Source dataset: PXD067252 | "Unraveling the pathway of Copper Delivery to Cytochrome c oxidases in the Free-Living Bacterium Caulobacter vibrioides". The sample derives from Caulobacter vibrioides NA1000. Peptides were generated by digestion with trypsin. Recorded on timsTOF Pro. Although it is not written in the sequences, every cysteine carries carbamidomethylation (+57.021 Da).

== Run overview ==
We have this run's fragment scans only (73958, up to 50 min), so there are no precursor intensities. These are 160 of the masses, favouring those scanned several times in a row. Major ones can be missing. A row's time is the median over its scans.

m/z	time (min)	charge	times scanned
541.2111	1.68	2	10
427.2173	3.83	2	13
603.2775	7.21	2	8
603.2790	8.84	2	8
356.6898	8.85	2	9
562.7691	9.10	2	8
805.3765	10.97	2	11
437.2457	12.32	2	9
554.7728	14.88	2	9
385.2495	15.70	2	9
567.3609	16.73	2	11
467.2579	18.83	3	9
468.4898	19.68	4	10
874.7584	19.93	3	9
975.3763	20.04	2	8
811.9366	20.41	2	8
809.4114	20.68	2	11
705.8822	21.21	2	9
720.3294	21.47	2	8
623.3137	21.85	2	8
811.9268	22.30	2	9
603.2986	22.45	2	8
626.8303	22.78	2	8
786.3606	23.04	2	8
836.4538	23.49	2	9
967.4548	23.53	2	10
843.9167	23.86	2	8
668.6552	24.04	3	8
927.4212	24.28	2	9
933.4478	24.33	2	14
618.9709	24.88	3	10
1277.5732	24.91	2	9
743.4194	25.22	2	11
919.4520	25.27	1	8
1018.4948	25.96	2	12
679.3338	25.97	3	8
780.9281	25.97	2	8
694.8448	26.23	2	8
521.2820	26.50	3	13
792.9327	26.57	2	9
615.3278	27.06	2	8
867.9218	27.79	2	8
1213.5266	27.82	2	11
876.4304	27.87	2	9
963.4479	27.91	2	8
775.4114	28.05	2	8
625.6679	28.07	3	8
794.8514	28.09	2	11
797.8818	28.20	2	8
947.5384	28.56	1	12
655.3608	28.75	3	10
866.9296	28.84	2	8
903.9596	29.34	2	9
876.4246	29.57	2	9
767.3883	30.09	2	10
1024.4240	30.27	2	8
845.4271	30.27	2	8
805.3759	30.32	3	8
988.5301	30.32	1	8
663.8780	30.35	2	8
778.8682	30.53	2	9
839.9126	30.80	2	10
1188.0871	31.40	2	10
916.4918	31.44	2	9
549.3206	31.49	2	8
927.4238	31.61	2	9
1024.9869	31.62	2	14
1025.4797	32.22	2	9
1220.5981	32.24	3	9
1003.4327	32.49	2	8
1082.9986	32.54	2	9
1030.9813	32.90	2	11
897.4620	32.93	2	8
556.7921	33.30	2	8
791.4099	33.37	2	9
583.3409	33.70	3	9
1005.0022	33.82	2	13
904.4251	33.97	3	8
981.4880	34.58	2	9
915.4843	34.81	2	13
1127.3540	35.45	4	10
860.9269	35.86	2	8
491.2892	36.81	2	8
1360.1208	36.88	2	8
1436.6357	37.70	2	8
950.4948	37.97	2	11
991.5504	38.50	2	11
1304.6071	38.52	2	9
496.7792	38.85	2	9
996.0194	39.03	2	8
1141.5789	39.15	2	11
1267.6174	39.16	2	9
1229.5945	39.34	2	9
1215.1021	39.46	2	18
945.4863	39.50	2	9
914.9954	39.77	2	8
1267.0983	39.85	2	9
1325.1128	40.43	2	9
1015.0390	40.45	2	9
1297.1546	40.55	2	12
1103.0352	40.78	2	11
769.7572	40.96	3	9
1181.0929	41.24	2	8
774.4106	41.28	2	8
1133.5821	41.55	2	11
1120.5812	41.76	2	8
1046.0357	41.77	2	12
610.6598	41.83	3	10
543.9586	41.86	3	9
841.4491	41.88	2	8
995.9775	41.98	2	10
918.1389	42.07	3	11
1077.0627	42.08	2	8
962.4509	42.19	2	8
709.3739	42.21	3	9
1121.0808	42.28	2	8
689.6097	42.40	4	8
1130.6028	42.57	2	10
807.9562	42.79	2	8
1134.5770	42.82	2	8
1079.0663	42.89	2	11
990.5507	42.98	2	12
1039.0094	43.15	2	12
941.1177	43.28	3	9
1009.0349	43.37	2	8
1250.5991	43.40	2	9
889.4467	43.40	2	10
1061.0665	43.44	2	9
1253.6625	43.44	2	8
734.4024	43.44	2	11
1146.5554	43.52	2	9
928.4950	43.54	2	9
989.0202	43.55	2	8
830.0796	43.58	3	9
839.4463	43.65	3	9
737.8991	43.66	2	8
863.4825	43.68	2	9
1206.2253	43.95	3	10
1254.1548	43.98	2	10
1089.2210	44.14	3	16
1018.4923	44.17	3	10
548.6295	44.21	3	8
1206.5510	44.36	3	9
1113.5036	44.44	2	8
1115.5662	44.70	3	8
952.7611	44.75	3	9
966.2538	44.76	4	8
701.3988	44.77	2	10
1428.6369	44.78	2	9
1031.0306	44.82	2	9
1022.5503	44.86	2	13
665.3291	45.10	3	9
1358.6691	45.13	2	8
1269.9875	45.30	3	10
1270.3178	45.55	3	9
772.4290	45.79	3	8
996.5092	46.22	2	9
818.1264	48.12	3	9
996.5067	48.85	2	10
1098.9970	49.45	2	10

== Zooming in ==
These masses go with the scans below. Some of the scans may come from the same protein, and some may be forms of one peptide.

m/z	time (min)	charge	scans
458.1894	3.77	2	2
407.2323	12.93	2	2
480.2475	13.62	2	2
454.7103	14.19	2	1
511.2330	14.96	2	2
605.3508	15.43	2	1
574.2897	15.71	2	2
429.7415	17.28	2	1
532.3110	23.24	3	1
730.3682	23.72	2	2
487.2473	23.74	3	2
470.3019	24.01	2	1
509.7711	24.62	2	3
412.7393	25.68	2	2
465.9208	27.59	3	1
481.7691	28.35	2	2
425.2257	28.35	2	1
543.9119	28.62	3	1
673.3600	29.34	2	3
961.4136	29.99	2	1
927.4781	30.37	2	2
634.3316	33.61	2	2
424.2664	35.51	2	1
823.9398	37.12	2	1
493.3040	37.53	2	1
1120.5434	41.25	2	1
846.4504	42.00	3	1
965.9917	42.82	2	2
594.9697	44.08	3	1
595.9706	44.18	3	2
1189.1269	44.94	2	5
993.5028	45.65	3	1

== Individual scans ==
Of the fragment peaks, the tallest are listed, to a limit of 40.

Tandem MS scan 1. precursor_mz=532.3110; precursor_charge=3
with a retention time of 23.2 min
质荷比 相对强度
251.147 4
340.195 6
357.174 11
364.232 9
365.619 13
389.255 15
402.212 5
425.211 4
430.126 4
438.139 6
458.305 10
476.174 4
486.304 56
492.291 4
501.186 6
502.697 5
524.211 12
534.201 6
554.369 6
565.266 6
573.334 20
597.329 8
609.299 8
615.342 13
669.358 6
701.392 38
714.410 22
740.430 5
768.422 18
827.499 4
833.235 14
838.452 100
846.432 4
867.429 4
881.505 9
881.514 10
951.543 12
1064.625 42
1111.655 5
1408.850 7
Possible sequences: {"GEAVKPSVLVEPGGKK": "99%"}
Peak labels: 340.195: int PGGK | 357.174: b4 | 389.255: y4 | 486.304: y5 | 597.329: y6-H2O | 615.342: y6 | 669.358: b7 | 714.410: y7 | 740.430: a8 | 768.422: b8 | 827.499: y8 | 881.505: b9 | 1408.850: y14
Looks chimeric with: LLHQDLAVR, charge 2, m/z 532.81; its peaks: 364.232: b3 | 458.305: y4 | 492.291: b4 | 573.334: y5 | 701.392: y6 | 838.452: y7

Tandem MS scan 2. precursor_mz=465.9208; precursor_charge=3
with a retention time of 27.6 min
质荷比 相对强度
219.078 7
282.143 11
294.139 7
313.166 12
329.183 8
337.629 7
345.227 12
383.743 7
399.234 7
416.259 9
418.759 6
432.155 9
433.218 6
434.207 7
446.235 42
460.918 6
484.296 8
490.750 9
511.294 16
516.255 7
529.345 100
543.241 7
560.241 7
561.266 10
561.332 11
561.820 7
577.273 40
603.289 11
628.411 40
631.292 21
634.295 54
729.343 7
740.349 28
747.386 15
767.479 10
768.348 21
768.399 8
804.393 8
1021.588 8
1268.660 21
Possible sequences: {"KDMGGAAHVLALGR": "99%"}
Peak labels: 345.227: y3 | 399.234: y4-NH3 | 416.259: y4 | 418.759: y8(2+) | 434.207: b9(2+) | 490.750: b10(2+) | 511.294: y11(2+) | 529.345: y5 | 560.241: b6 | 603.289: a7 | 628.411: y6 | 631.292: b7 | 740.349: a8 | 768.348: b8 | 1021.588: y11

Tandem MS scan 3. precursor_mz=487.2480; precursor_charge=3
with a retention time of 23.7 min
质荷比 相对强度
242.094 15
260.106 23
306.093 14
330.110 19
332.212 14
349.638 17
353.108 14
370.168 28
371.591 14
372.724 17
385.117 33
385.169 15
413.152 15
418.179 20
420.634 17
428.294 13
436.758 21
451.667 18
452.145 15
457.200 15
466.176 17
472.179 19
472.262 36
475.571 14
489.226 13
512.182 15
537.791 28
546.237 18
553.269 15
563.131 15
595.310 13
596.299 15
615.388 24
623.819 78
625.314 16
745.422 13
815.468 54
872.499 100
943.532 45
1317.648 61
Possible sequences: {"AAAGDMAGAEQALRK": "99%"}
Peak labels: 260.106: int MAG | 372.724: y6(2+) | 436.758: y8(2+) | 472.262: y9(2+) | 537.791: y10(2+) | 595.310: y11(2+) | 615.388: y5 | 623.819: y12(2+) | 815.468: y7 | 872.499: y8 | 943.532: y9 | 1317.648: y13

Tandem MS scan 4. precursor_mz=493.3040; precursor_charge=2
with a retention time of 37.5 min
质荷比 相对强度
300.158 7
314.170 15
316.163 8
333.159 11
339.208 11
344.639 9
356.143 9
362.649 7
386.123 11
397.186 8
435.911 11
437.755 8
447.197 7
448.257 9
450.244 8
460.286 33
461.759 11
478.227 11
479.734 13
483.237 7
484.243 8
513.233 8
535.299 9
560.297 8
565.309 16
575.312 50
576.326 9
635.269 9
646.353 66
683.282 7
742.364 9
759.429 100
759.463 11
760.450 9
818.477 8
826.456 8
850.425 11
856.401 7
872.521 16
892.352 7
Possible sequences: {"LILADALTR": "99%"}
Peak labels: 460.286: y4 | 575.312: y5 | 646.353: y6 | 759.429: y7 | 872.521: y8

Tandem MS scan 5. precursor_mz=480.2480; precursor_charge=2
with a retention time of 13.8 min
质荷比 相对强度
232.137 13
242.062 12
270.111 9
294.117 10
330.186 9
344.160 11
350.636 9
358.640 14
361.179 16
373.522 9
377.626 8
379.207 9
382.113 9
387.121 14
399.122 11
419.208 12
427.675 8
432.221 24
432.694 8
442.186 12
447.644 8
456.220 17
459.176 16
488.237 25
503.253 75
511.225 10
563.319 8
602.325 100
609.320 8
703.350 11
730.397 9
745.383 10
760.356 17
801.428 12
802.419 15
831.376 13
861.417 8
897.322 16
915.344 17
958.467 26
Possible sequences: {"SAAQVAAEGR": "99%"}
Peak labels: 232.137: y2 | 344.160: y3-NH3 | 361.179: y3 | 432.221: y4 | 503.253: y5 | 602.325: y6 | 730.397: y7 | 801.428: y8

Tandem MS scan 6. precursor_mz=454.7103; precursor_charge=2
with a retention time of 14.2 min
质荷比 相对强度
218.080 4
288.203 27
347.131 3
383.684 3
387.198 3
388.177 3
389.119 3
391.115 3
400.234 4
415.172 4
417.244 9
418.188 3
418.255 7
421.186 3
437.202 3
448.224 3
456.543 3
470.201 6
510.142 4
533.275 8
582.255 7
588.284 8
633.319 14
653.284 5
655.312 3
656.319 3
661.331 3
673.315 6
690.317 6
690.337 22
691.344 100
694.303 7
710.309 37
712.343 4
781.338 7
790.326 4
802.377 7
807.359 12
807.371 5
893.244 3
Possible sequences: {"TPGAEYDR": "99%"}
Peak labels: 582.255: y4 | 653.284: y5 | 710.309: y6 | 790.326: y7-NH3 | 807.359: y7

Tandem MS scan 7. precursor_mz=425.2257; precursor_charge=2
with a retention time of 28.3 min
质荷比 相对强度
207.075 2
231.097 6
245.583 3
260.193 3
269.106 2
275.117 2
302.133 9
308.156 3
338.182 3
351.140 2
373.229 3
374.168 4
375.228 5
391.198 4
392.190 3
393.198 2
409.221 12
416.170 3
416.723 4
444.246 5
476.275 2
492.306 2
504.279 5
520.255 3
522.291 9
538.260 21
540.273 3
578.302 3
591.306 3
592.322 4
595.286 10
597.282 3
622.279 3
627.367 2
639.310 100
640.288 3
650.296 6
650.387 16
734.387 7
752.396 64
Possible sequences: {"PLTEAYR": "99%"}
Peak labels: 231.097: int TE | 302.133: int TEA | 338.182: y2 | 392.190: y3-NH3 | 409.221: y3 | 520.255: y4-H2O | 538.260: y4 | 622.279: y5-NH3 | 639.310: y5 | 734.387: y6-H2O | 752.396: y6

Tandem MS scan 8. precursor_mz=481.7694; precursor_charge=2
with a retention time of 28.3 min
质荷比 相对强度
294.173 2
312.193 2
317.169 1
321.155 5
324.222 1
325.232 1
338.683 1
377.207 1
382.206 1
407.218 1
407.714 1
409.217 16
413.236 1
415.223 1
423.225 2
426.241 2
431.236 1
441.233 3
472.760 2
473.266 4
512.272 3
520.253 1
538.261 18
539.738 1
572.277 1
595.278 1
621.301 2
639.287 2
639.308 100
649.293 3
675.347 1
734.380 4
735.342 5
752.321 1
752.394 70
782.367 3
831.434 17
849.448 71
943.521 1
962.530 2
Compared with scan 7, this peptide measures about 113.09 Da heavier. Recurring here: that scan's y3, y4, y5 and y6.
Possible sequences: {"LPLTEAYR": "99%"}
Peak labels: 312.193: int PLT | 321.155: y2-NH3 | 324.222: b3 | 409.217: y3 | 441.233: int PLTE | 472.760: precursor-H2O(2+) | 512.272: int PLTEA | 520.253: y4-H2O | 538.261: y4 | 621.301: y5-H2O | 639.308: y5 | 734.380: y6-H2O | 752.394: y6 | 831.434: y7-H2O | 849.448: y7 | 962.530: precursor

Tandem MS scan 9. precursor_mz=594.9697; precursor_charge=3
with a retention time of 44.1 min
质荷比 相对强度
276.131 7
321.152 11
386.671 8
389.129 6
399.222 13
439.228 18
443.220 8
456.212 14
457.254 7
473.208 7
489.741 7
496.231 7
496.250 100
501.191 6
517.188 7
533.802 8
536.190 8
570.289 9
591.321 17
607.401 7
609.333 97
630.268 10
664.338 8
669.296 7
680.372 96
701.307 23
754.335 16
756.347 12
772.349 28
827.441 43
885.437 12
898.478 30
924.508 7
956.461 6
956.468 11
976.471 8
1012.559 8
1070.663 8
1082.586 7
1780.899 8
Possible sequences: {"SLDGEQAALAFALGTYR": "99%"}
Peak labels: 321.152: y2-NH3 | 439.228: y3 | 496.250: y4 | 591.321: y5-H2O | 609.333: y5 | 630.268: b6 | 680.372: y6 | 701.307: b7 | 754.335: b8-H2O | 772.349: b8 | 827.441: y7 | 885.437: b9 | 898.478: y8 | 956.468: b10 | 1082.586: y10

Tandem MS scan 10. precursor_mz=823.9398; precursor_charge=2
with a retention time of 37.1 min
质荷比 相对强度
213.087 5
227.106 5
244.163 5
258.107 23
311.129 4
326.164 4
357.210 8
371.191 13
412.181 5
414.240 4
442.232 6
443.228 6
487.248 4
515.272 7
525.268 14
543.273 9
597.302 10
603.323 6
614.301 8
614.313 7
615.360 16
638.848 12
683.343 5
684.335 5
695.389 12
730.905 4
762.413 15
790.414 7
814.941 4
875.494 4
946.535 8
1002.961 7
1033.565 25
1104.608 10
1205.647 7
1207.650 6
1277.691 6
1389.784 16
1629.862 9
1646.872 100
Possible sequences: {"DAALATASALFKDQPK": "99%"}
Peak labels: 244.163: y2 | 258.107: b3 | 357.210: int ALAT | 371.191: b4 | 442.232: b5 | 487.248: y4 | 525.268: b6-H2O | 543.273: b6 | 603.323: y11(2+) | 614.313: b7 | 638.848: y12(2+) | 683.343: b8-H2O | 695.389: y13(2+) | 730.905: y14(2+) | 762.413: y6 | 814.941: precursor-H2O(2+) | 875.494: y7 | 946.535: y8 | 1033.565: y9 | 1104.608: y10 | 1205.647: y11 | 1389.784: y13 | 1646.872: precursor

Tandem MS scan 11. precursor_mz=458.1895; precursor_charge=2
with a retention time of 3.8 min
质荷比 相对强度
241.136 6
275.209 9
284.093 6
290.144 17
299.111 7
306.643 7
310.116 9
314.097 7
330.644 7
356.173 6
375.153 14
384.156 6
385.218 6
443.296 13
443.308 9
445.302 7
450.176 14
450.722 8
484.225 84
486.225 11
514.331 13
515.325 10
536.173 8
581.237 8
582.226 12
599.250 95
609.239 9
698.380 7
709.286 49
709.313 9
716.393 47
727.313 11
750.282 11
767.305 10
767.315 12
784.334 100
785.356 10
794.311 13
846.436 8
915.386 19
Possible sequences: {"MGQDGHDR": "99%"}
Peak labels: 290.144: y2 | 310.116: int DGH | 384.156: y7-NH3(2+) | 484.225: y4 | 581.237: y5-H2O | 582.226: y5-NH3 | 599.250: y5 | 727.313: y6 | 767.305: y7-NH3 | 784.334: y7

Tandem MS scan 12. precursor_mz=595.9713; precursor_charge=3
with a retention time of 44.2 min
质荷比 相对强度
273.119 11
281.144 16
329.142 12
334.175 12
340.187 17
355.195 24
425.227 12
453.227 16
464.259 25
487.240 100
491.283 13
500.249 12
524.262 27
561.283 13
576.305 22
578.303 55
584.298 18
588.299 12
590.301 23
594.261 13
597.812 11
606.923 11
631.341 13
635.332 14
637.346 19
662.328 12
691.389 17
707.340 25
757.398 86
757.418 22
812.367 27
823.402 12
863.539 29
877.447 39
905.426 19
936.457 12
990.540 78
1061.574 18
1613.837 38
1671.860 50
Possible sequences: {"NGTPFAHALADLNAAFR": "99%"}
Peak labels: 273.119: b3 | 281.144: y5-NH3(2+) | 453.227: int PFAH | 464.259: y4 | 524.262: int PFAHA | 561.283: y5-NH3 | 578.303: y5 | 590.301: precursor-NH3(3+) | 635.332: y12(2+) | 637.346: int PFAHAL | 691.389: y6 | 757.398: y14(2+) | 877.447: y8 | 990.540: y9 | 1061.574: y10 | 1671.860: y16

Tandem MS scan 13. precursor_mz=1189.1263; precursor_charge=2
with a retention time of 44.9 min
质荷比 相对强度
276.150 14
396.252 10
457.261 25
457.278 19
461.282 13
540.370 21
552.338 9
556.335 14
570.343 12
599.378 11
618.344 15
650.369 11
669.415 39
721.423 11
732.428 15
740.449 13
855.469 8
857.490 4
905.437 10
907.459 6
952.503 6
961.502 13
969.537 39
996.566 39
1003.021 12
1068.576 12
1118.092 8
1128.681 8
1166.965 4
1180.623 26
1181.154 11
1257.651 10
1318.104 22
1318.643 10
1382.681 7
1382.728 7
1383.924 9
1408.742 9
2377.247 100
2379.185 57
Possible sequences: {"EILTLVADNPEDAPPALSALAEK": "90%"}
Peak labels: 276.150: y2 | 457.261: b4 | 552.338: b5-H2O | 570.343: b5 | 618.344: y6 | 669.415: b6 | 740.449: b7 | 855.469: b8 | 952.503: b9-NH3 | 969.537: b9 | 996.566: y10 | 1003.021: y20-NH3(2+) | 1180.623: precursor-NH3(2+) | 1408.742: y14 | 2377.247: precursor

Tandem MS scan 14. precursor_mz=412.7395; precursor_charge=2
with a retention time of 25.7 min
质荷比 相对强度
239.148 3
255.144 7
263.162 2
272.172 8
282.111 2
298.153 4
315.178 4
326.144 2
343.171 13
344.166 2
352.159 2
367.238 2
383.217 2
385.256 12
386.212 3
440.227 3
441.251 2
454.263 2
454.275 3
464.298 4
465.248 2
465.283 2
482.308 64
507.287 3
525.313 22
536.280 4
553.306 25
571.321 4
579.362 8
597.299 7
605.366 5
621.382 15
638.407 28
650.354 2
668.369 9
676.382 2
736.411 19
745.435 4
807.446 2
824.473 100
Possible sequences: {"RGEPIPR": "99%"}
Peak labels: 255.144: y2-NH3 | 272.172: y2 | 315.178: a3 | 326.144: b3-NH3 | 343.171: b3 | 385.256: y3 | 440.227: b4 | 464.298: y4-H2O | 465.283: y4-NH3 | 482.308: y4 | 525.313: a5 | 536.280: b5-NH3 | 553.306: b5 | 650.354: b6 | 668.369: y6 | 824.473: precursor

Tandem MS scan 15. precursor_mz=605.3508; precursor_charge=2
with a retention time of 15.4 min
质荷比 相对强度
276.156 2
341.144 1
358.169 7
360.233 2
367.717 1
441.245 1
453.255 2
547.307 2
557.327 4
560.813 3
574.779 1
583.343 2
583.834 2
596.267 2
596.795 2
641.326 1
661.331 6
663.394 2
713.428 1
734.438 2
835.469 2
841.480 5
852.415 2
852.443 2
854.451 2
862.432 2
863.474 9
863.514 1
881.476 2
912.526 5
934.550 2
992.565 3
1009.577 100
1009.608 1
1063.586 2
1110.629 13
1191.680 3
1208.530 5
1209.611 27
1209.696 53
Possible sequences: {"VTPAQRPIAEK": "99%"}
Peak labels: 276.156: y2 | 453.255: int PAQR | 547.307: y10-NH3(2+) | 557.327: y5 | 663.394: int PAQRPI | 713.428: y6 | 841.480: y7 | 863.514: b8 | 912.526: y8 | 934.550: b9 | 992.565: y9-NH3 | 1009.577: y9 | 1063.586: b10 | 1110.629: y10 | 1209.696: precursor

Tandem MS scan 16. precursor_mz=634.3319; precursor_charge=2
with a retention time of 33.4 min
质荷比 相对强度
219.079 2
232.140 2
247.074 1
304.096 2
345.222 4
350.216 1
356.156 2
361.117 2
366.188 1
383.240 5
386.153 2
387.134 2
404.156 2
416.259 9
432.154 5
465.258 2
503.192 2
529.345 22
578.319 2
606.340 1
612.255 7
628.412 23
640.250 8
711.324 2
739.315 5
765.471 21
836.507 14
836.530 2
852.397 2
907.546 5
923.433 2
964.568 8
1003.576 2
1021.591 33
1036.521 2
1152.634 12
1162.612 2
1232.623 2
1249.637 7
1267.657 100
Compared with scan 2, this peptide measures about 128.09 Da lighter. The peaks in common include scan 2's y3, y4, y5, y6 and y11. Shifted by that mass: scan 2's b6 to 432.154 (b5 here), b7 to 503.192 (b6 here), b8 to 640.250 (b7 here).
Possible sequences: {"DMGGAAHVLALGR": "99%"}
Peak labels: 219.079: a2 | 232.140: y2 | 247.074: b2 | 304.096: b3 | 345.222: y3 | 350.216: int HVL | 361.117: b4 | 383.240: y7(2+) | 404.156: a5 | 416.259: y4 | 432.154: b5 | 503.192: b6 | 529.345: y5 | 612.255: a7 | 628.412: y6 | 640.250: b7 | 711.324: a8 | 739.315: b8 | 765.471: y7 | 836.507: y8 | 852.397: b9 | 907.546: y9 | 923.433: b10 | 964.568: y10 | 1021.591: y11 | 1036.521: b11 | 1152.634: y12 | 1267.657: precursor

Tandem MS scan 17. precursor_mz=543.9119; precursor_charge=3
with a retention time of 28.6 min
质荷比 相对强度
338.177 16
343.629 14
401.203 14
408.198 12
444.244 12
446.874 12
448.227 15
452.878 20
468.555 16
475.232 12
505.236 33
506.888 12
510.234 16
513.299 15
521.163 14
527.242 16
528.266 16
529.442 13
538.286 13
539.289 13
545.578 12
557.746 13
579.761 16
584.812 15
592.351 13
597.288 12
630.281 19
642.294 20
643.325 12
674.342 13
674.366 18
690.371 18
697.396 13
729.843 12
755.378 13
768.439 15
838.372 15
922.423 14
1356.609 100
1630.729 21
Possible sequences: {"LCPTGCWLHGEGSR": "90%"}
Peak labels: 505.236: y5 | 579.761: y10(2+) | 630.281: y11(2+) | 642.294: y6 | 755.378: y7 | 1356.609: y12

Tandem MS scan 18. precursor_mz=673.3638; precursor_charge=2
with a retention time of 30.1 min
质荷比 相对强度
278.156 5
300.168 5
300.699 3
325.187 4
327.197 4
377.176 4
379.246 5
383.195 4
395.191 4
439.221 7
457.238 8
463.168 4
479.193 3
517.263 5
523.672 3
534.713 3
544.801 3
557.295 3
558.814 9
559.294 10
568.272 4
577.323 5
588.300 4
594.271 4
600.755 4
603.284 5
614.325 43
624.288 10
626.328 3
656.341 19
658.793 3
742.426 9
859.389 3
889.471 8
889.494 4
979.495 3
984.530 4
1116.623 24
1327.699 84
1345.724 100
Possible sequences: {"QTLNFKPLGDGR": "90%"}
Peak labels: 325.187: b3-H2O | 383.195: int PLGD | 457.238: b4 | 517.263: y5 | 558.814: y10(2+) | 614.325: y6 | 742.426: y7 | 889.494: y8 | 1116.623: y10 | 1345.724: precursor

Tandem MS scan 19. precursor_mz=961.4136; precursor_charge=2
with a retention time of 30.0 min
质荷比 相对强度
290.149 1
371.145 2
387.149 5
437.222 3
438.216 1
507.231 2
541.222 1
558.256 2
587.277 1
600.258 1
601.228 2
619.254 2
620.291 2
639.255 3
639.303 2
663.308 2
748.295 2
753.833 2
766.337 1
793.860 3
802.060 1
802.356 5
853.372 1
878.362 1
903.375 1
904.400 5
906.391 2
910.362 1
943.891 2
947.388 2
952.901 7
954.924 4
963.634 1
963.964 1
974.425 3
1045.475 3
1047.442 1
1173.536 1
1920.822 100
Possible sequences: unknown
Part of the spectrum fits: WMTAEEQAAHEAEFDR, charge 2, m/z 960.92; its peaks: 619.254: b5 | 748.295: b6 | 766.337: y6 | 947.388: b8 | 1045.475: y9 | 1173.536: y10

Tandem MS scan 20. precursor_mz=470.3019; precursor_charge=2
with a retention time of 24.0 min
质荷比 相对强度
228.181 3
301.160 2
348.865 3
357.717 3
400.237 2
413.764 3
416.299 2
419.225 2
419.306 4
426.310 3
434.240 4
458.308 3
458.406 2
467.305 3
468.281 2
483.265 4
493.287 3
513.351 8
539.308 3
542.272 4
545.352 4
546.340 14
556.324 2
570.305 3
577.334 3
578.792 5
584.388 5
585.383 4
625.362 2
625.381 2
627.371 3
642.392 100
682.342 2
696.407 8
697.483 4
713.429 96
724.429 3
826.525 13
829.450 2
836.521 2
Possible sequences: {"IIAPELKR": "98%"}
Peak labels: 413.764: y7(2+) | 416.299: y3 | 468.281: int PELK | 625.362: y5-NH3 | 642.392: y5 | 696.407: y6-NH3 | 713.429: y6 | 826.525: y7

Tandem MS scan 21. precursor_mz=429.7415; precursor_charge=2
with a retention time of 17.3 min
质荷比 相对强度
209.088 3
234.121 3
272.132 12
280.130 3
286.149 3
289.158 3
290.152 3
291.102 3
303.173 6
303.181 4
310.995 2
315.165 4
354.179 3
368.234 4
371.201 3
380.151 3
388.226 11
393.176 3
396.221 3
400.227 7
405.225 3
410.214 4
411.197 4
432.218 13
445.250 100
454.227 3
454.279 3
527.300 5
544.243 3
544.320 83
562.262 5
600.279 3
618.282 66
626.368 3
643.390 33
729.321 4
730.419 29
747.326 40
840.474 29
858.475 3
Possible sequences: {"QSVVGVNR": "99%"}
Peak labels: 272.132: y2-NH3 | 289.158: y2 | 315.165: b3 | 371.201: y3-NH3 | 388.226: y3 | 396.221: b4-H2O | 445.250: y4 | 454.227: b5-NH3 | 527.300: y5-NH3 | 544.320: y5 | 626.368: y6-NH3 | 643.390: y6 | 730.419: y7 | 858.475: precursor

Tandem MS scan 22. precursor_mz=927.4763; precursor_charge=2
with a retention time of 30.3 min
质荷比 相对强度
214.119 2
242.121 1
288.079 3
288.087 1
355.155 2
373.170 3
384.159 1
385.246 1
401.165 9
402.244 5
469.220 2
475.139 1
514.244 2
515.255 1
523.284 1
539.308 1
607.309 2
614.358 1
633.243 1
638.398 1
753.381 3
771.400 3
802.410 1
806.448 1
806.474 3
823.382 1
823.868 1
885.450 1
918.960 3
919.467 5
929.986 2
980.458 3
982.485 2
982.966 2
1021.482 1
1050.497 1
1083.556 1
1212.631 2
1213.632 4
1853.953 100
Possible sequences: {"GDDLLKENYPAVHAVGR": "99%"}
Peak labels: 288.087: b3 | 401.165: b4 | 402.244: y4 | 514.244: b5 | 539.308: y5 | 753.381: b7-H2O | 771.400: b7 | 806.474: y8 | 885.450: b8 | 918.960: precursor-NH3(2+) | 919.467: precursor-NH3(2+) iso1 | 1083.556: y10 | 1212.631: y11 | 1853.953: precursor

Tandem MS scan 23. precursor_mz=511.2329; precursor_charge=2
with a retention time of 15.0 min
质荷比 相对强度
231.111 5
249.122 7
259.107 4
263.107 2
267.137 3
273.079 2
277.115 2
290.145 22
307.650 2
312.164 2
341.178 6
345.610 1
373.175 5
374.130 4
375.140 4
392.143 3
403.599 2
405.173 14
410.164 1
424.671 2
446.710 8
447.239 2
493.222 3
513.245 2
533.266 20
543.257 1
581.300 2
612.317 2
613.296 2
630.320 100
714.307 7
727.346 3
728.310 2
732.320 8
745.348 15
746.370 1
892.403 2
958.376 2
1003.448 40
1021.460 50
Possible sequences: {"EFDPKDDR": "99%"}
Peak labels: 249.122: a2 | 259.107: b2-H2O | 267.137: y4(2+) | 277.115: b2 | 290.145: y2 | 341.178: int DPK | 373.175: y6(2+) | 374.130: b3-H2O | 392.143: b3 | 405.173: y3 | 446.710: y7(2+) | 533.266: y4 | 612.317: y5-H2O | 613.296: y5-NH3 | 630.320: y5 | 714.307: b6-H2O | 727.346: y6-H2O | 728.310: y6-NH3 | 732.320: b6 | 745.348: y6 | 892.403: y7 | 1021.460: precursor

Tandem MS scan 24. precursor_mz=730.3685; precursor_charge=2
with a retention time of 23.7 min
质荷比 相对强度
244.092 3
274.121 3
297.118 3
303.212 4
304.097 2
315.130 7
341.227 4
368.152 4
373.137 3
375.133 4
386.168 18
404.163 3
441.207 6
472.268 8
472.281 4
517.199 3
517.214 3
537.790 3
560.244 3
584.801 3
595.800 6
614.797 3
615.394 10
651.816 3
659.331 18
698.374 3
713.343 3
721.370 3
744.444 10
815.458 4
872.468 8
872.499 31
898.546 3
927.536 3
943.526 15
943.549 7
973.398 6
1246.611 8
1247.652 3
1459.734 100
Same neutral mass as scan 3, at another charge and at about the same time. Recurring here: scan 3's y5, y7, y8, y9, y9(2+) and y10(2+).
Possible sequences: {"AAAGDMAGAEQALRK": "99%"}
Peak labels: 244.092: int AGD | 303.212: y2 | 304.097: int GDM | 315.130: int AAGD | 341.227: int ALR | 368.152: b5-H2O | 375.133: int AGDM | 386.168: b5 | 472.268: y9(2+) | 517.214: b6 | 537.790: y10(2+) | 614.797: y12-H2O(2+) | 615.394: y5 | 659.331: y13(2+) | 721.370: precursor-H2O(2+) | 744.444: y6 | 815.458: y7 | 872.499: y8 | 943.526: y9 | 973.398: b11 | 1246.611: y12 | 1459.734: precursor

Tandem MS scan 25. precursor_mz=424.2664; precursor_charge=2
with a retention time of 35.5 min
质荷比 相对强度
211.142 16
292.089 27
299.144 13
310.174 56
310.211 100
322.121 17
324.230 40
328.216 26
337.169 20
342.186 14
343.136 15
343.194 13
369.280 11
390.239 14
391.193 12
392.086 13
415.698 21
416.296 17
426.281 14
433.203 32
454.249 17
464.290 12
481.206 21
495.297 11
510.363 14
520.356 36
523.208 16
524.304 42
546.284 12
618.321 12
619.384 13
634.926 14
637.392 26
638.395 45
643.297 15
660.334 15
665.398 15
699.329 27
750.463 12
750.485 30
Possible sequences: {"PLLTLYK": "95%"}
Peak labels: 211.142: b2 | 310.174: y2 | 324.230: b3 | 520.356: b5-H2O | 524.304: y4 | 619.384: y5-H2O | 637.392: y5 | 750.485: y6

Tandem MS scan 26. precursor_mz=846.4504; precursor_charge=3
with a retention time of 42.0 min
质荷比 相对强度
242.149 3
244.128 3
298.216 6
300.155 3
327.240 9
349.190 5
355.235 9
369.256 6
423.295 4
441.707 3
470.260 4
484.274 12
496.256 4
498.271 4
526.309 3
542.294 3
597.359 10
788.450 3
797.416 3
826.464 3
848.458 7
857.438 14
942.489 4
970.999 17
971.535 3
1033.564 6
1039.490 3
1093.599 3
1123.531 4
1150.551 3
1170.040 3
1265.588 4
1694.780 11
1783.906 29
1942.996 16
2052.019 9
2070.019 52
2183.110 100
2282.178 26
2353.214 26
Possible sequences: {"IAAVLEGVAAERPNDPEPLVFMAK": "90%"}
Peak labels: 242.149: int AAV | 300.155: int LEG | 327.240: a4 | 349.190: y3 | 355.235: b4 | 496.256: y4 | 597.359: b6 | 788.450: y7-NH3 | 857.438: y15(2+) | 942.489: y17(2+) | 970.999: y18(2+) | 1942.996: b19 | 2052.019: y19-H2O | 2070.019: y19 | 2183.110: y20 | 2282.178: y21 | 2353.214: y22

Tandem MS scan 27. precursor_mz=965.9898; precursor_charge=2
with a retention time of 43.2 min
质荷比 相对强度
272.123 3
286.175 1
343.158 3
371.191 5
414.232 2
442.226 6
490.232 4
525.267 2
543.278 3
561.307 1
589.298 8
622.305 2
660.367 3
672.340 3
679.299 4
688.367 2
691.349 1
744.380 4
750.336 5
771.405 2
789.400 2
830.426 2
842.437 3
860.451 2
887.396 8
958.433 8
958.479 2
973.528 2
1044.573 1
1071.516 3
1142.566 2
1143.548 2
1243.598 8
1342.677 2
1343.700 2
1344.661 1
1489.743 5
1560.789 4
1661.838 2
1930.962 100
Possible sequences: {"GVDVAFVTALAHACALCR": "99%"}
Peak labels: 272.123: b3 | 286.175: int TAL | 371.191: b4 | 414.232: a5 | 442.226: b5 | 561.307: a6 | 589.298: b6 | 622.305: y11(2+) | 660.367: a7 | 679.299: y5 | 688.367: b7 | 750.336: y6 | 771.405: b8-H2O | 830.426: y15(2+) | 842.437: b9-H2O | 860.451: b9 | 887.396: y7 | 958.433: y8 | 973.528: b10 | 1044.573: b11 | 1071.516: y9 | 1142.566: y10 | 1243.598: y11 | 1342.677: y12 | 1489.743: y13 | 1560.789: y14 | 1930.962: precursor

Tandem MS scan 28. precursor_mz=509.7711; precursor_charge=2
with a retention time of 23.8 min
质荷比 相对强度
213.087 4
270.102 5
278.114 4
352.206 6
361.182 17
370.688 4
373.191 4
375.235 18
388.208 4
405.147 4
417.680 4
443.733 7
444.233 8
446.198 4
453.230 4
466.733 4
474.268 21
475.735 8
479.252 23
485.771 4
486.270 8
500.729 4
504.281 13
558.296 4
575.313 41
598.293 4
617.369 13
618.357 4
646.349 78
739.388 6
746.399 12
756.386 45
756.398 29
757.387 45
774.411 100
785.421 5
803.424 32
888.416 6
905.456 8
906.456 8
Possible sequences: {"LMQATIEGR": "99%"}
Peak labels: 361.182: y3 | 373.191: b3 | 444.233: b4 | 453.230: y8(2+) | 474.268: y4 | 558.296: y5-NH3 | 575.313: y5 | 646.349: y6 | 756.398: y7-H2O | 757.387: y7-NH3 | 774.411: y7 | 888.416: y8-NH3 | 905.456: y8 | 906.456: y8 iso1

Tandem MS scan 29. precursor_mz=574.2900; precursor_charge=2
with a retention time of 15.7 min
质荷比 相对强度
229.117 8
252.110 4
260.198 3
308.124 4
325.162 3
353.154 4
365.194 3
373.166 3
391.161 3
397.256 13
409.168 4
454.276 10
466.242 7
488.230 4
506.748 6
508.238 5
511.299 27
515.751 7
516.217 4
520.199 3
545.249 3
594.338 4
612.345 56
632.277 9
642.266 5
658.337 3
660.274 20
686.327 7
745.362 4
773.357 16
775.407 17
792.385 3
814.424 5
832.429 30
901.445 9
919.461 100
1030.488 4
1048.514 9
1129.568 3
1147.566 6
Possible sequences: {"VESGYTGGHLK": "99%"}
Peak labels: 229.117: b2 | 252.110: int GGH | 260.198: y2 | 308.124: int SGY | 353.154: int TGGH | 365.194: int GGHL | 373.166: b4 | 397.256: y3 | 409.168: int SGYT | 454.276: y4 | 511.299: y5 | 515.751: y10-H2O(2+) | 594.338: y6-H2O | 612.345: y6 | 775.407: y7 | 814.424: y8-H2O | 832.429: y8 | 901.445: y9-H2O | 919.461: y9 | 1030.488: y10-H2O | 1048.514: y10 | 1147.566: precursor

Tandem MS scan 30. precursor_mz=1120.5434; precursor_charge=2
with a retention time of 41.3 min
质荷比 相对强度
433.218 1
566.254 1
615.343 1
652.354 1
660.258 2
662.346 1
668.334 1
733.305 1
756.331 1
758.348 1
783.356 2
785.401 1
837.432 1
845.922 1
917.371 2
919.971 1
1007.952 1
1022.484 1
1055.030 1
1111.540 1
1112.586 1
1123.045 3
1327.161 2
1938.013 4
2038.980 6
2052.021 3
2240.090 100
Possible sequences: {"MGDTGPTAADLVNTLDHAELAK": "60%"}
Peak labels: 660.258: b7 | 917.371: b10 | 1055.030: y21(2+) | 1111.540: precursor-H2O(2+) | 2052.021: y20 | 2240.090: precursor

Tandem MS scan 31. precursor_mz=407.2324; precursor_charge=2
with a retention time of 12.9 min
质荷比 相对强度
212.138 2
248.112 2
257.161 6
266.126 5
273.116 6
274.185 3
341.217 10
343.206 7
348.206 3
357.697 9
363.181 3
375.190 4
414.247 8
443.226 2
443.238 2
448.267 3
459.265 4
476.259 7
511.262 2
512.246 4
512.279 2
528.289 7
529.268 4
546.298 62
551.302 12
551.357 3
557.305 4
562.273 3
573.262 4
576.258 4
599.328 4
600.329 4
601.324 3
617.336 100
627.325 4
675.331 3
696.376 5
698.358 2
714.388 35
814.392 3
Possible sequences: {"VPASGQVR": "99%"}
Peak labels: 257.161: y2-NH3 | 274.185: y2 | 357.697: y7(2+) | 459.265: y4 | 528.289: y5-H2O | 529.268: y5-NH3 | 546.298: y5 | 599.328: y6-H2O | 617.336: y6 | 696.376: y7-H2O | 714.388: y7

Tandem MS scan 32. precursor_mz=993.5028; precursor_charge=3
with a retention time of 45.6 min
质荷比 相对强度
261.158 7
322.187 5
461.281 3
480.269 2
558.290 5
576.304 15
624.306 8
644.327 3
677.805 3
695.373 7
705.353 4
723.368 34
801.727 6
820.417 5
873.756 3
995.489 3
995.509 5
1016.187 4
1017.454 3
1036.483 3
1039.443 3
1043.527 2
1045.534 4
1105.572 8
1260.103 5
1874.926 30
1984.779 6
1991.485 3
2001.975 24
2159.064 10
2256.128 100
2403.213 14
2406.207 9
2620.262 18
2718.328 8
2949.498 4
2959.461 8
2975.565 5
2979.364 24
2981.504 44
Possible sequences: {"LFVTDFPGVQPPTLITSDHEAIYDFR": "90%"}
Peak labels: 261.158: b2 | 322.187: y2 | 461.281: b4 | 558.290: b5-H2O | 576.304: b5 | 695.373: a6 | 705.353: b6-H2O | 723.368: b6 | 820.417: b7 | 873.756: y23(3+) | 1874.926: y16 | 2159.064: y19 | 2256.128: y20 | 2403.213: y21 | 2718.328: y24

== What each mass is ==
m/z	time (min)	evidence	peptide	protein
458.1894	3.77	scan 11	MGQDGHDR	Methylmalonyl-CoA mutase (A0A0H3C9U4)
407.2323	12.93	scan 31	VPASGQVR	gshB
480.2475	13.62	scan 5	SAAQVAAEGR	1-acyl-sn-glycerol-3-phosphate acyltransferase (A0A0H3C7S4)
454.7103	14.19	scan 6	TPGAEYDR	Uncharacterized protein (A0A0H3CAU9)
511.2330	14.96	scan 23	EFDPKDDR	Methylmalonyl-CoA mutase (A0A0H3C9U4)
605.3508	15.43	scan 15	VTPAQRPIAEK	msrA2
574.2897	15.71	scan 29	VESGYTGGHLK	msrA2
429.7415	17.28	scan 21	QSVVGVNR	Methylmalonyl-CoA mutase (A0A0H3C9U4)
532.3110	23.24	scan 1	GEAVKPSVLVEPGGKK	1-acyl-sn-glycerol-3-phosphate acyltransferase (A0A0H3C7S4)
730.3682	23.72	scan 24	AAAGDMAGAEQALRK	Cytochrome c-type biogenesis protein ccmI (A0A0H3CBP2)
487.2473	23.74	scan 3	AAAGDMAGAEQALRK	Cytochrome c-type biogenesis protein ccmI (A0A0H3CBP2)
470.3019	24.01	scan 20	IIAPELKR	gshB
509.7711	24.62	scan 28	LMQATIEGR	1-acyl-sn-glycerol-3-phosphate acyltransferase (A0A0H3C7S4)
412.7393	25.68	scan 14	RGEPIPR	Leucyl aminopeptidase (A0A0H3CDR6)
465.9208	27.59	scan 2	KDMGGAAHVLALGR	Leucyl aminopeptidase (A0A0H3CDR6)
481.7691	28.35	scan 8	LPLTEAYR	Leucyl aminopeptidase (A0A0H3CDR6)
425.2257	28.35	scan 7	PLTEAYR	Leucyl aminopeptidase (A0A0H3CDR6)
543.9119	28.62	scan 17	LCPTGCWLHGEGSR	MCP-signal associated domain protein (A0A0H3CB44)
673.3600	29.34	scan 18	QTLNFKPLGDGR	fixH
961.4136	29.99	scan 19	unlabelled	-
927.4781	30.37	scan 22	GDDLLKENYPAVHAVGR	Leucyl aminopeptidase (A0A0H3CDR6)
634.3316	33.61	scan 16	DMGGAAHVLALGR	Leucyl aminopeptidase (A0A0H3CDR6)
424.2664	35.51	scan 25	PLLTLYK	Acetyltransferase (A0A0H3C5W8)
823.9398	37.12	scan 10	DAALATASALFKDQPK	Cytochrome c-type biogenesis protein ccmI (A0A0H3CBP2)
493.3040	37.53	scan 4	LILADALTR	Leucyl aminopeptidase (A0A0H3CDR6)
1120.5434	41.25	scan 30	MGDTGPTAADLVNTLDHAELAK (uncertain)	rsmH, if the peptide is right
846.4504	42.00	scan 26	IAAVLEGVAAERPNDPEPLVFMAK	Cytochrome c-type biogenesis protein ccmI (A0A0H3CBP2)
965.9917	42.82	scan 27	GVDVAFVTALAHACALCR	Leucyl aminopeptidase (A0A0H3CDR6)
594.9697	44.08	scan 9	SLDGEQAALAFALGTYR	Leucyl aminopeptidase (A0A0H3CDR6)
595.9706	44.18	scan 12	NGTPFAHALADLNAAFR	MCP-signal associated domain protein (A0A0H3CB44)
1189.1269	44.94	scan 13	EILTLVADNPEDAPPALSALAEK	Uncharacterized protein (A0A0H3CAU9)
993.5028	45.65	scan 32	LFVTDFPGVQPPTLITSDHEAIYDFR	gshB

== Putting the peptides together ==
- Scans 1, 5 and 28: 3 peptides of 1-acyl-sn-glycerol-3-phosphate acyltransferase (CCNA_01932, A0A0H3C7S4). These scans cover residues 138-147, 224-232 and 242-257 of its 272 residues.
- Scans 2, 4, 7, 8, 9, 14, 16, 22 and 27: 9 peptides of Leucyl aminopeptidase (CCNA_03032, A0A0H3CDR6). These scans cover residues 101-117, 124-130, 136-153, 188-204, 254-267, 319-327 and 382-389 of its 466 residues.
- Scans 3, 10, 24 and 26: 3 peptides of Cytochrome c-type biogenesis protein ccmI (CCNA_02850, A0A0H3CBP2). These scans cover residues 140-163, 166-180 and 335-350 of its 370 residues.
- Scans 6 and 13: 2 peptides of Uncharacterized protein (CCNA_02565, A0A0H3CAU9). These scans cover residues 111-118 and 142-164 of its 183 residues.
- Scans 11, 21 and 23: 3 peptides of Methylmalonyl-CoA mutase (CCNA_02459, A0A0H3C9U4). These scans cover residues 303-310, 451-458 and 588-595 of its 714 residues.
- Scans 12 and 17: 2 peptides of MCP-signal associated domain protein (CCNA_02976, A0A0H3CB44). These scans cover residues 37-50 and 93-109 of its 119 residues.
- Scans 15 and 29: 2 peptides of Peptide methionine sulfoxide reductase MsrA 2 (msrA2, Q9A9E9). These scans cover residues 53-63 and 125-135 of its 196 residues.
- Scans 20, 31 and 32: 3 peptides of Glutathione synthetase (gshB, Q9ABS9). These scans cover residues 127-152, 226-233 and 257-264 of its 317 residues.